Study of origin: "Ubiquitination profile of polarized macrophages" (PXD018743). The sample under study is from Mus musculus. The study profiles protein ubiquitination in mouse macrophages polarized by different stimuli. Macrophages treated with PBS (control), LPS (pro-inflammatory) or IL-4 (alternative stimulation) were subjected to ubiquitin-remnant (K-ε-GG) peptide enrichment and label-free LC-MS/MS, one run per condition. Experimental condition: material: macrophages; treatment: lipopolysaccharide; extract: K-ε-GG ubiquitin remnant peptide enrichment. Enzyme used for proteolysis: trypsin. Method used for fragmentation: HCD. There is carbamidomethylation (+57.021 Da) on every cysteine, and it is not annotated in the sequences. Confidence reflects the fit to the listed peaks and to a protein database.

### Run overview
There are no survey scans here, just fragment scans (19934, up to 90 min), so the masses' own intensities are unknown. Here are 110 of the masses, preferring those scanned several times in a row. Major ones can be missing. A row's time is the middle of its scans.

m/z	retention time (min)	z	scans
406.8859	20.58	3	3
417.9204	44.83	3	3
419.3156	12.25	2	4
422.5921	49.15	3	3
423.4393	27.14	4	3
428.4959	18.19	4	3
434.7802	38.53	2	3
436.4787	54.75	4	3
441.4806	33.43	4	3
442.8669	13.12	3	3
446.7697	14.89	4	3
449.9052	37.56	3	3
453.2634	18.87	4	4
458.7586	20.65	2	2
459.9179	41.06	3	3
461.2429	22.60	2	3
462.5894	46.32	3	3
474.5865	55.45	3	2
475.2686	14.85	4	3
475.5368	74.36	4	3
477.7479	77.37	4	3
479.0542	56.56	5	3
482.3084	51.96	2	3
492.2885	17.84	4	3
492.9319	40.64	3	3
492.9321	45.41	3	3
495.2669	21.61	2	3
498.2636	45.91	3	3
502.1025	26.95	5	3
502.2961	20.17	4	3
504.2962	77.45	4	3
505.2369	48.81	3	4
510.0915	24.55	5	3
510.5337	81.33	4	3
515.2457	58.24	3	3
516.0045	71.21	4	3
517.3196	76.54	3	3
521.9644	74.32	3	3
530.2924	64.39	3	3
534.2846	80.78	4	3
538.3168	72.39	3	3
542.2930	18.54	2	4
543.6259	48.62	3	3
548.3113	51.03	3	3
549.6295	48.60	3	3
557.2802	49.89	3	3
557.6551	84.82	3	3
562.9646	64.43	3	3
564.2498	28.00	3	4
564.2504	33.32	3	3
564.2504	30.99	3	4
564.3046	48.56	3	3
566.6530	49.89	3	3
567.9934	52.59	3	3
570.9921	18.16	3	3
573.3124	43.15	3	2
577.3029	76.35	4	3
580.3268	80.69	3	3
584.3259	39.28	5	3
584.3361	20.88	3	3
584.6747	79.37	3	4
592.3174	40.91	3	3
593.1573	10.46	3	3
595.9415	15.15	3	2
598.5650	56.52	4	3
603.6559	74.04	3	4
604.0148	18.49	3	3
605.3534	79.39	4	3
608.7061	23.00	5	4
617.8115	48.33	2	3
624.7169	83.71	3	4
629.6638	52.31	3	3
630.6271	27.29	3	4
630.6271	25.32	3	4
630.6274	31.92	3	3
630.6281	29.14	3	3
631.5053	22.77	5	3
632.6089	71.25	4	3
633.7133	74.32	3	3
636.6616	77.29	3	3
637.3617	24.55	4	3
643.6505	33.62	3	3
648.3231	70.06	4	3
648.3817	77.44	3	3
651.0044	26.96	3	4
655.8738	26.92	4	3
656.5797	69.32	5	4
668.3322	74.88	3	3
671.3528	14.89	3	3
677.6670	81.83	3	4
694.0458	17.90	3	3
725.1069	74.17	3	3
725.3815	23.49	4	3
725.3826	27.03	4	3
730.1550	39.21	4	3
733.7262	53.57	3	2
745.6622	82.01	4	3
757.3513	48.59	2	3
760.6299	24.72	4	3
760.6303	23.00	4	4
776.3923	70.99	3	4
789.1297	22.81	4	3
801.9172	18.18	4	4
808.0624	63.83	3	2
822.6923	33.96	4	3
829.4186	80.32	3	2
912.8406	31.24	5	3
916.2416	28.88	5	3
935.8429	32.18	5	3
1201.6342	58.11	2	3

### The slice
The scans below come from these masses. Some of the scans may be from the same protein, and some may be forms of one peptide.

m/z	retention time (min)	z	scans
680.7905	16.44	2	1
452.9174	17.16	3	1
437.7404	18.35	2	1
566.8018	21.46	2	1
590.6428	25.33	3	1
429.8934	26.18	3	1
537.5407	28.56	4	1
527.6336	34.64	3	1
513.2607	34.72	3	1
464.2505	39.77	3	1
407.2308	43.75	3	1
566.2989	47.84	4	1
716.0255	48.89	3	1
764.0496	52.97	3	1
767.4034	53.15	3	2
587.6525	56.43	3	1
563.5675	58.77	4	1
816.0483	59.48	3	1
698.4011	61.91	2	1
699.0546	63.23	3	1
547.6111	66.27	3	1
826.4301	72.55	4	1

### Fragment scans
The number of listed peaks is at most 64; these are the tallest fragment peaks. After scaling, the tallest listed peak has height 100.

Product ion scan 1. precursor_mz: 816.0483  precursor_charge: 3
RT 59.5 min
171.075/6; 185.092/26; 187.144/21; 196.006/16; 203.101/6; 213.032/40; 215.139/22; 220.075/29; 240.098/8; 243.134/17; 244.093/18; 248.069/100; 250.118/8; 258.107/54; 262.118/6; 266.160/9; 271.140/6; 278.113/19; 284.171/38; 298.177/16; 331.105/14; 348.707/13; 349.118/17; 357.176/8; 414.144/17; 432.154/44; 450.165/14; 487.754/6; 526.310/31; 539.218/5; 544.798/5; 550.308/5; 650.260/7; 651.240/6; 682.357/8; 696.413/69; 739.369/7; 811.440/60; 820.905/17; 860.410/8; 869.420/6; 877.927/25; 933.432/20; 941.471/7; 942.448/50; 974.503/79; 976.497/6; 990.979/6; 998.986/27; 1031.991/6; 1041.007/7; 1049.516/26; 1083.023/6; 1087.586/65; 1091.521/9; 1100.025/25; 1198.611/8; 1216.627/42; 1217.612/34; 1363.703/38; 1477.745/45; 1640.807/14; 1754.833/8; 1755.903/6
Candidates, best first:
- SCTTLENYNFELYDGLK(gg)HK [99%]
Assignments: 248.069: b2, 974.503: y7, 696.413: y5, 1087.586: y8, 811.440: y6, 942.448: y14++, 1477.745: y11, 432.154: b4-H2O, 1216.627: y9, 1363.703: y10, 284.171: y2, 526.310: y3, 220.075: a2, 998.986: y15++, 1049.516: y16++, 185.092: internal-TT-H2O, 877.927: y13++, 1100.025: y17++, 215.139: internal-TL, 187.144: internal-TL-CO, 933.432: y14-H2O++, 278.113: internal-NY, 244.093: internal-EN, 349.118: b3, 820.905: y12++, 243.134: internal-LE, 1640.807: y12, 450.165: b4, 331.105: b3-H2O, 348.707: y5++, 1091.521: y17-NH3++, 266.160: y2-H2O, 250.118: internal-NY-CO, 682.357: y10++, 357.176: internal-LEN, 1754.833: y13, 1198.611: y9-H2O, 1041.007: y16-NH3++, 739.369: y11++, 487.754: y7++, 203.101: internal-TT, 869.420: y13-NH3++, 262.118: internal-NF, 550.308: internal-GLK(gg)H

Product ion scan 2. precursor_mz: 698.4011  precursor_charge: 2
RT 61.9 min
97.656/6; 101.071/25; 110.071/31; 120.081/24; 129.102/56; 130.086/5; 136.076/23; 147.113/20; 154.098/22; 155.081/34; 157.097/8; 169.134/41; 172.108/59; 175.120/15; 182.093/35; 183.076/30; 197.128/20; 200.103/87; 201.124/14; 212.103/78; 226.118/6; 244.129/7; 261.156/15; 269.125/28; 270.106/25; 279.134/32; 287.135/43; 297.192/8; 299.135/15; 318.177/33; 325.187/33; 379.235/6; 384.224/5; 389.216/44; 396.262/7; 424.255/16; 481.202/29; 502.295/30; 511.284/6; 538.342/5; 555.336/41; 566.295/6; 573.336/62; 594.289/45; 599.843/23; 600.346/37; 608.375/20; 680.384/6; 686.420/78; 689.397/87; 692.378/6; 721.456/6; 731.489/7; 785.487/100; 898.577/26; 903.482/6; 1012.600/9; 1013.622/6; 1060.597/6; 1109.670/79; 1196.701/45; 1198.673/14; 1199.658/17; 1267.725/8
Candidates, best first:
- QASPNIVIALAGNK [99%]
Assignments: 785.487: y8, 200.103: b2, 689.397: parent-H2O++, 1109.670: y11, 686.420: y7, 212.103: internal-PN, 573.336: y6, 172.108: a2, 129.102: y1-H2O, 1196.701: y12, 594.289: b6-NH3, 389.216: y4, 287.135: b3, 555.336: y11++, 182.093: b2-H2O, 318.177: y3, 325.187: internal-PNI, 502.295: y5, 183.076: b2-NH3, 481.202: b5-NH3, 269.125: b3-H2O, 898.577: y9, 270.106: b3-NH3, 101.071: a1, 147.113: y1, 608.375: internal-PNIVIA, 424.255: internal-PNIV, 261.156: y2, 299.135: internal-SPN, 1267.725: y13, 244.129: y2-NH3, 692.378: b7-H2O, 130.086: y1-NH3

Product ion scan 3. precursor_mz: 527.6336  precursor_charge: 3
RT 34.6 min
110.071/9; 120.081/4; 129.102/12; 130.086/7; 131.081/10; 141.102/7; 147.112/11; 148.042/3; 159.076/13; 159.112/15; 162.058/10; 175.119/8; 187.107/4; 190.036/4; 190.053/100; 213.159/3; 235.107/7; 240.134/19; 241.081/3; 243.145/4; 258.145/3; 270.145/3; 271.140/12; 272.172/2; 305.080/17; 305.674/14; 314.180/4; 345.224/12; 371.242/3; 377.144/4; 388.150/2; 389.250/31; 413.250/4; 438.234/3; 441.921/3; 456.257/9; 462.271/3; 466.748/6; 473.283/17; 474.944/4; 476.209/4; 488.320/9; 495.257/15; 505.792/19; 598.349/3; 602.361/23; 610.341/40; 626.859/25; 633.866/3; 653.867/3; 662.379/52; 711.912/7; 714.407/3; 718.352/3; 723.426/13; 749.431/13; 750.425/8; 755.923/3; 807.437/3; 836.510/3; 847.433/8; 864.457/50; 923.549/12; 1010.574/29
Candidates, best first:
- ASVAK(gg)SSLIHQGIR [99%]
Assignments: 662.379: y11++, 610.341: y5, 1010.574: y9, 626.859: y10++, 505.792: y9++, 240.134: b3-H2O, 473.283: y4, 159.112: internal-SV-CO, 305.674: y5++, 159.076: b2, 723.426: y6, 923.549: y8, 345.224: y3, 131.081: a2, 456.257: y4-NH3, 110.071: H immonium, 175.119: y1, 711.912: y12++, 474.944: y12+++, 413.250: internal-VAK(gg), 314.180: internal-AK(gg), 187.107: internal-SV, 836.510: y7, 258.145: b3, 462.271: y8++, 653.867: y11-NH3++, 441.921: y11+++

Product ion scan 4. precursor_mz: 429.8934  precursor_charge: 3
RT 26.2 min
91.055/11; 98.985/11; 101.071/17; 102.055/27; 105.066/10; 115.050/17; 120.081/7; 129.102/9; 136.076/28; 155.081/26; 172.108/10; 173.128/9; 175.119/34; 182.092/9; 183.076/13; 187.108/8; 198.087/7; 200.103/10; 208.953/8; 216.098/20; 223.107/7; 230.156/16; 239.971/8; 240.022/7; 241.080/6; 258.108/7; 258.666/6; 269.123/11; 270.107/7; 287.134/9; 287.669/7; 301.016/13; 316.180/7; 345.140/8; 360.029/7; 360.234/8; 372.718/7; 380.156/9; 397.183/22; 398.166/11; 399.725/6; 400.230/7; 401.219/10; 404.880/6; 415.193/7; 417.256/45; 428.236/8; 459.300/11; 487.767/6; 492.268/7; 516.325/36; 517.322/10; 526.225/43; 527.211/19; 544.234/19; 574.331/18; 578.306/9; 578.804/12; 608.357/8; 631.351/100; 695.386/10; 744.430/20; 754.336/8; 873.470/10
Candidates, best first:
- QASQELDVK(gg)R [99%]
Assignments: 631.351: y4, 417.256: y2, 526.225: b5-H2O, 516.325: y3, 175.119: y1, 102.055: E immonium, 397.183: b4-H2O, 744.430: y5, 216.098: internal-SQ, 544.234: b5, 527.211: b5-NH3, 101.071: a1, 183.076: b2-NH3, 269.123: b3-H2O, 398.166: b4-NH3, 873.470: y6, 200.103: b2, 172.108: a2, 182.092: b2-H2O, 287.134: b3, 345.140: internal-SQE, 754.336: b7-H2O, 428.236: y6-H2O++, 258.108: internal-QE, 198.087: internal-SQ-H2O, 415.193: b4, 400.230: y2-NH3, 270.107: b3-NH3, 372.718: y5++, 492.268: y7-H2O++, 316.180: y4++, 258.666: y3++

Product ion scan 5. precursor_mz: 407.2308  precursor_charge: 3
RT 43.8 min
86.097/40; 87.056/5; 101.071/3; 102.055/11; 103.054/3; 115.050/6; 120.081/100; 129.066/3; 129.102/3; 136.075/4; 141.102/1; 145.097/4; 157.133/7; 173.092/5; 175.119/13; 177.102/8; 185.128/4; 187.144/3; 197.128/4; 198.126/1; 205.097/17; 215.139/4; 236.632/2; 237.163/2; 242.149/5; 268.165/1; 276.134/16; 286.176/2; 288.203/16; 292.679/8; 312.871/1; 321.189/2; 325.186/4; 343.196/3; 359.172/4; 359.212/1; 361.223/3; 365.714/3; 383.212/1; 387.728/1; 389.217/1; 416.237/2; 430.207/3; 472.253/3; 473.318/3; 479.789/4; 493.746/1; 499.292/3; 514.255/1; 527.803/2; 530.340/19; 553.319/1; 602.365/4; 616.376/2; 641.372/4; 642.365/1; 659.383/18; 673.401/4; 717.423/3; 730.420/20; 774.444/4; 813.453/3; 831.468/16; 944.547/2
Candidates, best first:
- FGALTAEK(gg)LR [99%]
Assignments: 120.081: F immonium, 86.097: L/I immonium, 730.420: y5, 530.340: y3, 659.383: y4, 205.097: b2, 831.468: y6, 288.203: y2, 276.134: b3, 175.119: y1, 102.055: E immonium, 177.102: a2, 157.133: internal-AL-CO, 242.149: internal-GAL, 173.092: internal-TA, 215.139: internal-LT, 185.128: internal-AL, 197.128: internal-LT-H2O, 641.372: y4-H2O, 145.097: internal-TA-CO, 365.714: y5++, 472.253: b5-H2O, 813.453: y6-H2O, 361.223: a4, 343.196: internal-GALT, 101.071: internal-GA-CO, 187.144: internal-LT-CO, 499.292: y8-H2O++, 129.066: internal-GA, 321.189: y4-H2O++, 286.176: internal-ALT, 527.803: y9-H2O++, 944.547: y7, 416.237: y6++, 268.165: internal-ALT-H2O, 389.217: b4

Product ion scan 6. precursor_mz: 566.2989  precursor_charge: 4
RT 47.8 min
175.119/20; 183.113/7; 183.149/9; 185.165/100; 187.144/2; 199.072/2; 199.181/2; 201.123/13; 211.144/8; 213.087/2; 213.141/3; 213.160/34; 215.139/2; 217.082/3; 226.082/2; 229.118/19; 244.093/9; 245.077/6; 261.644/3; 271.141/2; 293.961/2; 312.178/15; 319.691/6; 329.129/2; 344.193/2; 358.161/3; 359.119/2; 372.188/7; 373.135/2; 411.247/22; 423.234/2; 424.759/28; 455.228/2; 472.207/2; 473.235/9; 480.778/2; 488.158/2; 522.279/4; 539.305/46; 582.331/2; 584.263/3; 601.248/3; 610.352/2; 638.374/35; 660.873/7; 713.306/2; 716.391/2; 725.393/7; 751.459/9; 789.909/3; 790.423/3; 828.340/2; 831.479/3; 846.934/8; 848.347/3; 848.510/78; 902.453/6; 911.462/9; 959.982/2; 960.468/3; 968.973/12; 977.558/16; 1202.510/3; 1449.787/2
Candidates, best first:
- LVLDENEETK(gg)EPLVQVHR [99%]
Assignments: 185.165: a2, 848.510: y7, 539.305: y4, 638.374: y5, 213.160: b2, 424.759: y7++, 411.247: y3, 175.119: y1, 229.118: internal-LD, 977.558: y8, 312.178: y2, 201.123: internal-LD-CO, 968.973: y15++, 244.093: internal-EN, 751.459: y6, 911.462: y14++, 473.235: internal-ETK(gg), 183.149: internal-PL-CO, 846.934: y13++, 211.144: internal-PL, 372.188: internal-K(gg)E, 660.873: y10++, 725.393: y11++, 245.077: internal-DE, 319.691: y5++, 902.453: y14-H2O++, 522.279: y4-NH3, 789.909: y12++, 358.161: internal-LDE, 217.082: internal-DE-CO, 960.468: y15-NH3++, 831.479: y7-NH3, 261.644: y4-NH3++, 716.391: y11-H2O++, 226.082: internal-EN-H2O, 610.352: y9++, 373.135: internal-ENE, 344.193: internal-TK(gg), 1449.787: y11, 359.119: internal-DEN, 472.207: internal-LDEN, 455.228: internal-ETK(gg)-H2O

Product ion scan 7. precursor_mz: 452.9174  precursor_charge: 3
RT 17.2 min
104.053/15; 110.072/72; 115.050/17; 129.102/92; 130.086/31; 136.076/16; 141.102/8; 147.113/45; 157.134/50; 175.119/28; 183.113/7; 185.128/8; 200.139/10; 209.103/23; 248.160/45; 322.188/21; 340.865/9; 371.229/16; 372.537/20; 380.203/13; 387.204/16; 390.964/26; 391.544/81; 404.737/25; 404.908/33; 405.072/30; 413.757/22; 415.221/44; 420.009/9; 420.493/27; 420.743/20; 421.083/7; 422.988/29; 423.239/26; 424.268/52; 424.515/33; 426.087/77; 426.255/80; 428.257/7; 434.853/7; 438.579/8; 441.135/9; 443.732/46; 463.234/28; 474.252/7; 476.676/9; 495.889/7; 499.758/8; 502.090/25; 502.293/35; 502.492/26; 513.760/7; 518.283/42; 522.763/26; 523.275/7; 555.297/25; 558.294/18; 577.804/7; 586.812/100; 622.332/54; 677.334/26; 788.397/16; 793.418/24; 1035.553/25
Candidates, best first:
- LAHK(gg)YRPETK [99%]
Assignments: 586.812: y8++, 129.102: y1-H2O, 391.544: y8+++, 110.072: H immonium, 622.332: y9++, 157.134: a2, 147.113: y1, 248.160: y2, 415.221: y9+++, 518.283: y7++, 130.086: y1-NH3, 555.297: b8++, 1035.553: y7, 793.418: y6, 322.188: b3, 136.076: Y immonium, 185.128: b2, 474.252: y4, 577.804: y8-H2O++

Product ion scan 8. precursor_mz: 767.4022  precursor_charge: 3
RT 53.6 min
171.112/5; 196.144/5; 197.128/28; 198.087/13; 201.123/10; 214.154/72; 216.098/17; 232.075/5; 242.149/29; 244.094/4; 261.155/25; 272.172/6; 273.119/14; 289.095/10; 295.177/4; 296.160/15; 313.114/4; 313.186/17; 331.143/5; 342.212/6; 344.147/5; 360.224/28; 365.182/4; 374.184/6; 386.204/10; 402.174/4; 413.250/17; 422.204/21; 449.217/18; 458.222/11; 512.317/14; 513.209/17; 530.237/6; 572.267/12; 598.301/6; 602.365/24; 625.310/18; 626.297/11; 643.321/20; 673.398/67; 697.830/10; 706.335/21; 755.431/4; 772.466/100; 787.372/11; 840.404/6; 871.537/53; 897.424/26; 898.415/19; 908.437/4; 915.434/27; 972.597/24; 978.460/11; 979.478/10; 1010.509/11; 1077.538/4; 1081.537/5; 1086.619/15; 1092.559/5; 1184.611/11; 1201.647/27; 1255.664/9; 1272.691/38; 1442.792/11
Candidates, best first:
- QIACGISQGLADNTVVAK(gg)VNK [99%]
Assignments: 772.466: y6, 214.154: a2, 673.398: y5, 871.537: y7, 1272.691: y11, 242.149: b2, 360.224: y3, 915.434: b9, 1201.647: y10, 897.424: b9-H2O, 261.155: y2, 602.365: y4, 643.321: b6, 898.415: b9-NH3, 625.310: b6-H2O, 513.209: b5-NH3, 313.186: b3, 216.098: internal-SQ, 413.250: internal-VAK(gg), 296.160: b3-NH3, 1086.619: y9, 512.317: internal-VVAK(gg), 273.119: internal-SQG, 198.087: internal-SQ-H2O, 1442.792: y13, 626.297: b6-NH3, 1184.611: y10-NH3, 1010.509: b10-H2O, 386.204: internal-GISQ, 289.095: internal-ACG, 201.123: internal-IS, 1255.664: y11-NH3, 342.212: y3-H2O, 840.404: b8-H2O, 530.237: b5, 232.075: internal-AC, 1081.537: b11-H2O, 331.143: internal-CGI, 171.112: internal-GI, 295.177: b3-H2O, 755.431: y6-NH3, 1077.538: b20++

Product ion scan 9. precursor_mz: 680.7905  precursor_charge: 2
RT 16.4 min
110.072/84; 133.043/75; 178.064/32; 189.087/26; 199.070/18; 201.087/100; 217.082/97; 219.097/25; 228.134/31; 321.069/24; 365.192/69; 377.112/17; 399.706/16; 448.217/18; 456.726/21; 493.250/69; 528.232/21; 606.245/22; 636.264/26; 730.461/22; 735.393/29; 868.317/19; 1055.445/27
Candidates, best first:
- INHQK(gg)CCSEA [99%]
Assignments: 201.087: y2-H2O, 217.082: internal-SE, 110.072: H immonium, 133.043: C(cam) immonium, 365.192: b3, 493.250: b4, 228.134: b2, 735.393: b5, 1055.445: b7, 636.264: b9++, 189.087: internal-SE-CO, 219.097: y2, 321.069: internal-CC, 528.232: b7++, 868.317: y6, 199.070: internal-SE-H2O, 448.217: b6++, 377.112: internal-CSE

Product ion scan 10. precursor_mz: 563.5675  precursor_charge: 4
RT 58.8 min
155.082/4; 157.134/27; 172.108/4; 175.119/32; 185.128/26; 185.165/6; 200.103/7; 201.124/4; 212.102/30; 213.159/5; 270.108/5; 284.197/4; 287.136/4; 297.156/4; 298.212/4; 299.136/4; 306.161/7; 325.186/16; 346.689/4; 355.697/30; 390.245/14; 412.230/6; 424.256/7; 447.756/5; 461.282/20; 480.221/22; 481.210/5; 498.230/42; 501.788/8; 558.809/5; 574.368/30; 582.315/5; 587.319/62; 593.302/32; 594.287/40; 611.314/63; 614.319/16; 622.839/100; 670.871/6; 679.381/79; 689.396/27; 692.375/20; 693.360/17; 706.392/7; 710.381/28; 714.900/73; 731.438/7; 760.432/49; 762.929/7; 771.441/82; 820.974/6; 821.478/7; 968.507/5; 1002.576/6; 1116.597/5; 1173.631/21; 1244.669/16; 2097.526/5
Compared with scan 2, the neutral mass is about 855.45 Da heavier. Recurring here: scan 2's b2 and b3. Moved by the same mass: scan 2's y1 to 1002.576 (y8 here), y3 to 1173.631 (y10 here), y4 to 1244.669 (y11 here).
Candidates, best first:
- QASPNIVIALAGNK(gg)ADLASKR [99%]
Assignments: 622.839: y11++, 771.441: y14++, 679.381: y12++, 714.900: y13++, 611.314: b6, 587.319: y10++, 760.432: y7, 498.230: b5, 594.287: b6-NH3, 593.302: b6-H2O, 175.119: y1, 574.368: y5, 212.102: internal-PN, 710.381: b7, 689.396: y6, 157.134: internal-IA-CO, 185.128: internal-IA, 480.221: b5-H2O, 1173.631: y10, 692.375: b7-H2O, 461.282: y4, 693.360: b7-NH3, 614.319: y11-NH3++, 325.186: internal-PNI, 1244.669: y11, 390.245: y3, 501.788: y8++, 200.103: b2, 706.392: y13-NH3++, 762.929: y14-NH3++, 821.478: y15++ isotope, 424.256: internal-PNIV, 1002.576: y8, 185.165: internal-IV-CO, 820.974: y15++, 670.871: y12-NH3++, 213.159: internal-IV, 558.809: y9++, 270.108: b3-NH3, 284.197: internal-VIA, 172.108: a2, 299.136: internal-SPN, 287.136: b3, 298.212: internal-IAL

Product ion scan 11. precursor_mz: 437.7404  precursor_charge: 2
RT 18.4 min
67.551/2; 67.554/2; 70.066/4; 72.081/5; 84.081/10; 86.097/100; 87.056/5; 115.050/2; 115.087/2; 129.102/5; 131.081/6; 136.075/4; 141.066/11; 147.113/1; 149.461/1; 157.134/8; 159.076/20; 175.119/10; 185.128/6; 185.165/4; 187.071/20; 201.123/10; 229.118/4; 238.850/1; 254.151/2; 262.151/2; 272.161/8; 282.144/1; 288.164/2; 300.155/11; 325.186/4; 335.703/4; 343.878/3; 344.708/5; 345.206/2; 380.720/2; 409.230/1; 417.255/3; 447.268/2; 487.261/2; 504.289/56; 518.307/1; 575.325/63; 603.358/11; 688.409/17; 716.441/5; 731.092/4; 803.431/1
Candidates, best first:
- ADLASK(gg)R [99%]
Assignments: 86.097: L/I immonium, 575.325: y4, 504.289: y3, 159.076: a2, 187.071: b2, 688.409: y5, 300.155: b3, 175.119: y1, 201.123: internal-DL-CO, 272.161: a3, 157.134: internal-LA-CO, 185.128: internal-LA, 344.708: y5++, 335.703: y5-H2O++, 229.118: internal-DL, 417.255: y2, 487.261: y3-NH3, 288.164: y4++, 282.144: b3-H2O, 803.431: y6

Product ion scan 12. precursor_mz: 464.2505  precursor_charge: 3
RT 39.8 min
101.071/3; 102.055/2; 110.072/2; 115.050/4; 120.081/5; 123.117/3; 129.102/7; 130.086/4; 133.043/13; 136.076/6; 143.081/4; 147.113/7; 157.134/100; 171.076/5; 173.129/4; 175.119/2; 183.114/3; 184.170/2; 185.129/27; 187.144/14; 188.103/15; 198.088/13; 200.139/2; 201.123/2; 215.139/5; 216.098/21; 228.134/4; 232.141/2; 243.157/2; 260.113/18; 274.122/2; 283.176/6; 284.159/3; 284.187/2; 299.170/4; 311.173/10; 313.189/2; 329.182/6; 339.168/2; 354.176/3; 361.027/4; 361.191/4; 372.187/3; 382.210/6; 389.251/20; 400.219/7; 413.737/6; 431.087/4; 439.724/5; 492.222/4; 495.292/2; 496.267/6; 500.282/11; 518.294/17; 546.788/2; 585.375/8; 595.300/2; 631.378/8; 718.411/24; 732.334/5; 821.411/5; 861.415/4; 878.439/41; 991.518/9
Candidates, best first:
- AINTICSLEK(gg)K [99%]
Assignments: 157.134: a2, 878.439: y6, 185.129: b2, 718.411: y5, 216.098: internal-NT, 389.251: y2, 518.294: y3, 188.103: internal-NT-CO, 187.144: internal-TI-CO, 133.043: C(cam) immonium, 198.088: internal-NT-H2O, 500.282: y3-H2O, 311.173: internal-INT-H2O, 991.518: y7, 631.378: y4, 400.219: b4, 129.102: y1-H2O, 147.113: y1, 382.210: b4-H2O, 329.182: internal-INT, 496.267: y7++, 215.139: internal-TI, 439.724: y6++, 173.129: internal-SL-CO, 130.086: y1-NH3, 228.134: internal-IN, 299.170: b3, 861.415: y6-NH3, 354.176: internal-EK(gg)-H2O, 372.187: internal-EK(gg), 183.114: internal-SL-H2O, 201.123: internal-SL, 102.055: E immonium, 495.292: b5-H2O, 546.788: y8++, 200.139: internal-IN-CO, 274.122: internal-IC, 595.300: y9-NH3++

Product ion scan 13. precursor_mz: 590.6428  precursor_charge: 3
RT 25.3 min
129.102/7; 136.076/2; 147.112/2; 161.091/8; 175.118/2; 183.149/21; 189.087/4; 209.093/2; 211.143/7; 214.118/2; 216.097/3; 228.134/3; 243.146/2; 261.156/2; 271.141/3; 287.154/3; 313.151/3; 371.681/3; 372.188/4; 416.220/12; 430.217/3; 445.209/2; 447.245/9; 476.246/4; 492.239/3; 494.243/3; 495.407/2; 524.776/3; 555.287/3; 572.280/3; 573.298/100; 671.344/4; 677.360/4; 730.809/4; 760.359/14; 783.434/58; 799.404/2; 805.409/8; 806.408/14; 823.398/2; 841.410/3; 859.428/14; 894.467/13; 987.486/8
Candidates, best first:
- TSK(gg)SQGGVQPIPSQGGK [99%]
Assignments: 573.298: y6, 783.434: y8, 183.149: internal-PI-CO, 859.428: b8, 760.359: b7, 894.467: y9-NH3, 447.245: y9-H2O++, 161.091: a2, 987.486: b9, 211.143: internal-PI, 129.102: y1-H2O, 189.087: b2, 372.188: y4-NH3, 476.246: y5, 494.243: b9++, 555.287: y6-H2O, 841.410: b8-H2O, 371.681: b7-H2O++, 430.217: b8++, 216.097: internal-SQ, 228.134: internal-VQ, 313.151: internal-PSQ, 287.154: y6++, 243.146: y3-H2O, 261.156: y3, 147.112: y1, 214.118: internal-GGV

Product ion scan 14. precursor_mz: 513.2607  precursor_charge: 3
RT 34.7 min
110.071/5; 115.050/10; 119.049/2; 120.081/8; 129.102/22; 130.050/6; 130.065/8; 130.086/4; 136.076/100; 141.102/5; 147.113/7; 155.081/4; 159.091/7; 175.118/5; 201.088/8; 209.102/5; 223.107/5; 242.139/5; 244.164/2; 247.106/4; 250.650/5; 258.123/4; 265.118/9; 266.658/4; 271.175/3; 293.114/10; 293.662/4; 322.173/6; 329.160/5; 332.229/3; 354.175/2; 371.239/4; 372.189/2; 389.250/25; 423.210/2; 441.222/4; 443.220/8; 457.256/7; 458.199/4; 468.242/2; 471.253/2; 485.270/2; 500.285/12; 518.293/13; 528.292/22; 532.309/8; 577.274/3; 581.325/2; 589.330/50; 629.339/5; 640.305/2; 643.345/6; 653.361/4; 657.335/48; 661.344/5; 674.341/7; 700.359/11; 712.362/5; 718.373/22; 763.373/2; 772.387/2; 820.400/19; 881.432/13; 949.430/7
Candidates, best first:
- KAAWAEYEAEK(gg)K [99%]
Assignments: 136.076: Y immonium, 589.330: y4, 657.335: b6, 389.250: y2, 528.292: b5, 129.102: y1-H2O, 718.373: y5, 820.400: b7, 518.293: y3, 881.432: y6, 500.285: y3-H2O, 700.359: y5-H2O, 293.114: internal-EY, 265.118: internal-EY-CO, 201.088: internal-AE, 147.113: y1, 457.256: b4, 159.091: W immonium, 629.339: a6, 329.160: internal-AAW, 441.222: y6++, 130.086: y1-NH3, 258.123: internal-AW, 371.239: y2-H2O, 271.175: b3, 372.189: internal-EK(gg), 640.305: b6-NH3, 354.175: internal-EK(gg)-H2O

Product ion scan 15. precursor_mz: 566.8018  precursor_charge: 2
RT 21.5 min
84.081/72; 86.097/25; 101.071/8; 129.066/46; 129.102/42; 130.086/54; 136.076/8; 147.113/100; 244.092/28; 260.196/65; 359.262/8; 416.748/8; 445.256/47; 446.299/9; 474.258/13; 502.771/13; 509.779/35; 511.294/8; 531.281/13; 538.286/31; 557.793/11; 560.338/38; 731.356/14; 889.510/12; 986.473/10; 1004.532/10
Candidates, best first:
- AGDSK(gg)NSVLK [99%]
Assignments: 147.113: y1, 84.081: K-NH3 immonium, 260.196: y2, 130.086: y1-NH3, 445.256: y7++, 129.066: b2, 129.102: y1-H2O, 560.338: y5, 244.092: b3, 86.097: L/I immonium, 531.281: y9++, 502.771: y8++, 889.510: y7, 557.793: parent-H2O++, 1004.532: y8, 986.473: b9, 446.299: y4, 359.262: y3, 101.071: a2

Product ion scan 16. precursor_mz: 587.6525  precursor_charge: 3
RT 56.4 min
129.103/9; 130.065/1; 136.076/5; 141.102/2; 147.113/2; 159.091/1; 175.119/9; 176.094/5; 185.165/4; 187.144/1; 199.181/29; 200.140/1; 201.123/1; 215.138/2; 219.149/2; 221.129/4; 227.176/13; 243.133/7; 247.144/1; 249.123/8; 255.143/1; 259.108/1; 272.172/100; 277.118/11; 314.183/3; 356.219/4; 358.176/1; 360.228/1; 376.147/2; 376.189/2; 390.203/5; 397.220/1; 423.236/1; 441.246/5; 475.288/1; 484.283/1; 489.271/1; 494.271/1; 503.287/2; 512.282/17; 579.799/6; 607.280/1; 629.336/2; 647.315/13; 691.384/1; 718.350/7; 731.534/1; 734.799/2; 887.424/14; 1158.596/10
Candidates, best first: unidentified

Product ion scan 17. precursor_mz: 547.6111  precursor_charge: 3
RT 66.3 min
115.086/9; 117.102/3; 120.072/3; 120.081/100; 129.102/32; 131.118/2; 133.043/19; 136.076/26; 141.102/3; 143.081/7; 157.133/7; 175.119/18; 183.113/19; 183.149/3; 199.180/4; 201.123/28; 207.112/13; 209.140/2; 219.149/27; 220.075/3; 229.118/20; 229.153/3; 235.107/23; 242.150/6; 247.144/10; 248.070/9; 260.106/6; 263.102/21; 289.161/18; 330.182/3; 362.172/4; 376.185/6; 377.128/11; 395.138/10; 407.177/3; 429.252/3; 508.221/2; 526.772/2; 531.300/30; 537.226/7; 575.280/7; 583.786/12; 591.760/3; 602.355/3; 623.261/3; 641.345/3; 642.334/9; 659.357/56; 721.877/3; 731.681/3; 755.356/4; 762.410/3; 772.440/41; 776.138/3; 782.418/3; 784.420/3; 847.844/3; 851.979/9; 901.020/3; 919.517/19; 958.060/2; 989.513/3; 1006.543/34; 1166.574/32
Candidates, best first:
- LDFVCSFLQK(gg)NR [99%]
Assignments: 120.081: F immonium, 659.357: y4, 772.440: y5, 1006.543: y7, 1166.574: y8, 531.300: y3, 201.123: a2, 219.149: internal-FV-CO, 235.107: internal-SF, 263.102: internal-DF, 229.118: b2, 919.517: y6, 133.043: C(cam) immonium, 175.119: y1, 289.161: y2, 207.112: internal-SF-CO, 583.786: y8++, 377.128: internal-CSF-H2O, 395.138: internal-CSF, 247.144: internal-FV, 248.070: internal-CS, 642.334: y4-NH3, 575.280: y8-NH3++, 376.185: b3, 242.150: internal-LQ, 260.106: internal-VC, 362.172: internal-DFV, 330.182: y4++, 989.513: y7-NH3, 220.075: internal-CS-CO, 641.345: y4-H2O, 407.177: internal-FVC, 508.221: internal-CSFL

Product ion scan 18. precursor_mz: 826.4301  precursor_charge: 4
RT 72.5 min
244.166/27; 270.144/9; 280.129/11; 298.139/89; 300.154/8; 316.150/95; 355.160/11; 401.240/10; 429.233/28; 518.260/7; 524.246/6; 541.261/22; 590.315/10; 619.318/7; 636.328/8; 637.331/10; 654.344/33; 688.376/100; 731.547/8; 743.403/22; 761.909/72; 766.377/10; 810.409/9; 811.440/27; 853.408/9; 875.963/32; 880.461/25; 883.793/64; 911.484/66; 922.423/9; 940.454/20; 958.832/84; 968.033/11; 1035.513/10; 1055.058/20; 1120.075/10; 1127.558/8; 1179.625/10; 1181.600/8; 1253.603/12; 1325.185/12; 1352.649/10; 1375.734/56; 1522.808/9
Candidates, best first:
- ESVLPGAPGSGLESSLAEVFPVGK(gg)HGSLGANPK [90%]
Assignments: 688.376: y13++, 316.150: b3, 298.139: b3-H2O, 958.832: b29+++, 761.909: y14++, 911.484: y17++, 883.793: y26+++, 1375.734: y13, 654.344: b7, 875.963: y16++, 429.233: b4, 811.440: y15++, 244.166: y2, 880.461: y9, 743.403: y8, 541.261: internal-PGSGLE, 1055.058: y20++, 1325.185: y26++, 968.033: y18++, 590.315: y11++, 1179.625: y11, 401.240: a4, 1522.808: y14, 636.328: b7-H2O, 300.154: internal-GLE

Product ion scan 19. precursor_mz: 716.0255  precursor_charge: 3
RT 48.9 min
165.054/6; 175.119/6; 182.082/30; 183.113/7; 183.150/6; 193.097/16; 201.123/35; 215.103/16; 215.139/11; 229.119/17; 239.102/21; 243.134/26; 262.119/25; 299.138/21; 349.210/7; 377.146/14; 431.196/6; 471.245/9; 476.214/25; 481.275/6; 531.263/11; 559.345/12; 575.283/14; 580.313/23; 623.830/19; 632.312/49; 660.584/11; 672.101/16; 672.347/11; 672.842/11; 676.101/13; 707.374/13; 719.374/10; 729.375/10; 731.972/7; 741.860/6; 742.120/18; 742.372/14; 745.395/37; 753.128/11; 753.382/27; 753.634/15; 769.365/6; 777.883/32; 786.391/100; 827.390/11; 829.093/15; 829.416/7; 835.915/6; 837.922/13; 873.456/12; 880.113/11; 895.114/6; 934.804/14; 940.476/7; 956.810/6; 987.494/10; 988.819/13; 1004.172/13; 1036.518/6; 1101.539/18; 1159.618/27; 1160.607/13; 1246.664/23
Candidates, best first:
- EVIEIEDASPTK(gg)CPITTK isolated at M+1 [50%]
- something unlisted [50%]
Assignments: 201.123: a2, 1159.618: y9, 1246.664: y10, 580.313: y9++, 623.830: y10++, 229.119: b2, 837.922: y14++, 559.345: y5, 719.374: y6, 471.245: b4, 349.210: y3, 940.476: b16-H2O++, 829.416: y14-NH3++

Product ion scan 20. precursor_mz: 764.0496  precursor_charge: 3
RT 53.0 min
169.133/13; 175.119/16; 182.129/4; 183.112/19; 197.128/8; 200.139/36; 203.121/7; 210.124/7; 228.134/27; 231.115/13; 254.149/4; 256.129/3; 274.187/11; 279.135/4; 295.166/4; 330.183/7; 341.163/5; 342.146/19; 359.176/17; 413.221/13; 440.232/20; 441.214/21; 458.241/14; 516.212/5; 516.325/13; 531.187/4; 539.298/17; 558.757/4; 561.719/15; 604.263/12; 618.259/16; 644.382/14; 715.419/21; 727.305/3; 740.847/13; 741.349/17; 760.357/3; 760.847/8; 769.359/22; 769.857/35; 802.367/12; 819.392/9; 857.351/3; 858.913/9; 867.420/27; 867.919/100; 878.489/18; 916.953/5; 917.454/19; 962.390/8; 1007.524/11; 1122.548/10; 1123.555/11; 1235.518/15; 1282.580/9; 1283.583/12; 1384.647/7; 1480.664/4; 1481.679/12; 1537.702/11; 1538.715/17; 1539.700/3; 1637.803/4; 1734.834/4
Candidates, best first:
- QVMVVPVGPTCDEYAQK(gg)VR [99%]
Assignments: 200.139: a2, 769.857: y12++ isotope, 228.134: b2, 867.420: y14++, 769.359: y12++, 715.419: y5, 441.214: b4-NH3, 440.232: b4-H2O, 342.146: b3-NH3, 878.489: y6, 1538.715: y12 isotope, 539.298: b5-H2O, 359.176: b3, 741.349: y11++ isotope, 175.119: y1, 458.241: b4, 644.382: y4, 740.847: y11++, 169.133: internal-VP-CO, 516.325: y3, 231.115: internal-VM, 1283.583: y9 isotope, 1007.524: y7, 1537.702: y12, 1123.555: y8 isotope, 274.187: y2, 1122.548: y8, 858.913: y14-NH3++, 1282.580: y9, 197.128: internal-VP, 760.847: y12-NH3++, 330.183: internal-VMV, 203.121: internal-VM-CO, 210.124: b2-H2O, 341.163: b3-H2O, 916.953: y15++, 1480.664: y11, 254.149: internal-PVG, 760.357: y12-H2O++, 256.129: internal-GPT

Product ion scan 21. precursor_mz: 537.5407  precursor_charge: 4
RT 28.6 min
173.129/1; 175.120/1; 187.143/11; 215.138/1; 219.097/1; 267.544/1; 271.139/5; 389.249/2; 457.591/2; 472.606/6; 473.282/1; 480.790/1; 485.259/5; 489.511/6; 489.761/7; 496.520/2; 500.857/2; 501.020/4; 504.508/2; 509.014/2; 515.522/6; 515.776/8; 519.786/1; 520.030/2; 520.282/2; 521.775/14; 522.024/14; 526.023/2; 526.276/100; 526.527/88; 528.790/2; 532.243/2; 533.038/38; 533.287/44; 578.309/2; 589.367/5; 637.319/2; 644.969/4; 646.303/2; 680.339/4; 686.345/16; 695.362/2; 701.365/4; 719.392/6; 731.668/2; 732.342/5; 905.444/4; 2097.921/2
Candidates, best first: no peptide assigned

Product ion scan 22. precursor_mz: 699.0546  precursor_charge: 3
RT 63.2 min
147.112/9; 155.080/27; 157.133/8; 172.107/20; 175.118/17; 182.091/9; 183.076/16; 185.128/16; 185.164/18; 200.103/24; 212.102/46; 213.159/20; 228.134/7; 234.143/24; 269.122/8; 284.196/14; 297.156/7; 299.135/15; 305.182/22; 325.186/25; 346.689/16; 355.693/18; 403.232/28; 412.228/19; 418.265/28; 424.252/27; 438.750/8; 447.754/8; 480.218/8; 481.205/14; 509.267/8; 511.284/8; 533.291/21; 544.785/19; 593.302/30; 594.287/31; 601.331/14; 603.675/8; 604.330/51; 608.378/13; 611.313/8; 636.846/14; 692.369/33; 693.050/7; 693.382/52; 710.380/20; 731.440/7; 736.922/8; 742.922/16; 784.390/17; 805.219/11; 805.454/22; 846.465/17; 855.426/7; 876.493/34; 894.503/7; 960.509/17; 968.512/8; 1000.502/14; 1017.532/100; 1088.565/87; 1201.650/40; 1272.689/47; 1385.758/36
Against scan 10, the neutral mass is about 156.10 Da lighter. Shared peaks include that scan's b2, b6 and b7. Shifted by that mass: that scan's y3 to 234.143 (y2 here), y4 to 305.182 (y3 here), y5 to 418.265 (y4 here), y6 to 533.291 (y5 here), y7 to 604.330 (y6 here).
Candidates, best first:
- QASPNIVIALAGNK(gg)ADLASK [99%]
Assignments: 1017.532: y9, 1088.565: y10, 693.382: y13++, 604.330: y6, 1272.689: y12, 212.102: internal-PN, 1201.650: y11, 1385.758: y13, 876.493: b9-H2O, 692.369: b7-H2O, 594.287: b6-NH3, 593.302: b6-H2O, 418.265: y4, 424.252: internal-PNIV, 325.186: internal-PNI, 200.103: b2, 234.143: y2, 305.182: y3, 805.454: b8-H2O, 533.291: y5, 172.107: a2, 710.380: b7, 213.159: internal-IV, 544.785: y10++, 185.164: internal-IV-CO, 846.465: y7, 960.509: y8, 185.128: internal-IA, 183.076: b2-NH3, 742.922: y14++, 299.135: internal-SPN, 481.205: b5-NH3, 284.196: internal-VIA, 636.846: y12++, 1000.502: y9-NH3, 601.331: y11++, 608.378: internal-PNIVIA, 147.112: y1, 182.091: b2-H2O, 480.218: b5-H2O, 611.313: b6, 269.122: b3-H2O, 603.675: y17+++, 509.267: y9++, 157.133: internal-IA-CO, 894.503: b9, 228.134: internal-NI, 693.050: parent-H2O+++

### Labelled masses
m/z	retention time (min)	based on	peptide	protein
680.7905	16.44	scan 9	INHQK(gg)CCSEA	Nrp2
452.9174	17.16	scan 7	LAHK(gg)YRPETK	Rpl7a
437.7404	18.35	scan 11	ADLASK(gg)R	Rab5c
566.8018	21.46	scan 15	AGDSK(gg)NSVLK	Anapc7
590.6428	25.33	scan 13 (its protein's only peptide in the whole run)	TSK(gg)SQGGVQPIPSQGGK	FAM120A (rests on one peptide)
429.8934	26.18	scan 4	QASQELDVK(gg)R	Atrx
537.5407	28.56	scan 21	unknown	-
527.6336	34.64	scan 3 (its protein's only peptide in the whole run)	ASVAK(gg)SSLIHQGIR	Cdc20 (rests on one peptide)
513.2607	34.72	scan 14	KAAWAEYEAEK(gg)K	Atrx
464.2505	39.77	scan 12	AINTICSLEK(gg)K	Anapc7
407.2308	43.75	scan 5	FGALTAEK(gg)LR	Lypla2
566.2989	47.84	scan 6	LVLDENEETK(gg)EPLVQVHR	Atrx
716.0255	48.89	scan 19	EVIEIEDASPTK(gg)CPITTK isolated at M+1 (only a guess)	Atrx, if the peptide is right
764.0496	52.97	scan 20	QVMVVPVGPTCDEYAQK(gg)VR	Tars1
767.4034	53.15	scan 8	QIACGISQGLADNTVVAK(gg)VNK	Tars1
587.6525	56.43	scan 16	unknown	-
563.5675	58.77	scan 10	QASPNIVIALAGNK(gg)ADLASKR	Rab5c
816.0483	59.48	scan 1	SCTTLENYNFELYDGLK(gg)HK	Nrp2
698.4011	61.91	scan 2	QASPNIVIALAGNK	Rab5c
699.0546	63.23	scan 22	QASPNIVIALAGNK(gg)ADLASK	Rab5c
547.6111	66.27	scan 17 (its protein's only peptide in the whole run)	LDFVCSFLQK(gg)NR	Numa1 (rests on one peptide)
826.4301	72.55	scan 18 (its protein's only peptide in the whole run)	ESVLPGAPGSGLESSLAEVFPVGK(gg)HGSLGANPK	Tigar (rests on one peptide)

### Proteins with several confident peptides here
- Scans 1 and 9: 2 peptides of Neuropilin-2 (Nrp2, O35375). These scans cover residues 901-919 and 922-931 of its 931 residues.
- Scans 2, 10, 11 and 22: 4 peptides of Ras-related protein Rab-5C (Rab5c, P35278). These scans cover residues 122-142 of its 216 residues.
- Scans 4, 6 and 14: 3 peptides of Transcriptional regulator ATRX (Atrx, Q61687). These scans cover residues 1522-1539, 2255-2266 and 2360-2369 of its 2476 residues. Scan 19 may belong here too.
- Scans 8 and 20: 2 peptides of Threonine--tRNA ligase 1, cytoplasmic (Tars1, Q9D0R2). These scans cover residues 103-123 and 619-637 of its 722 residues.
- Scans 12 and 15: 2 peptides of Anaphase-promoting complex subunit 7 (Anapc7, Q9WVM3). These scans cover residues 220-230 and 250-259 of its 565 residues.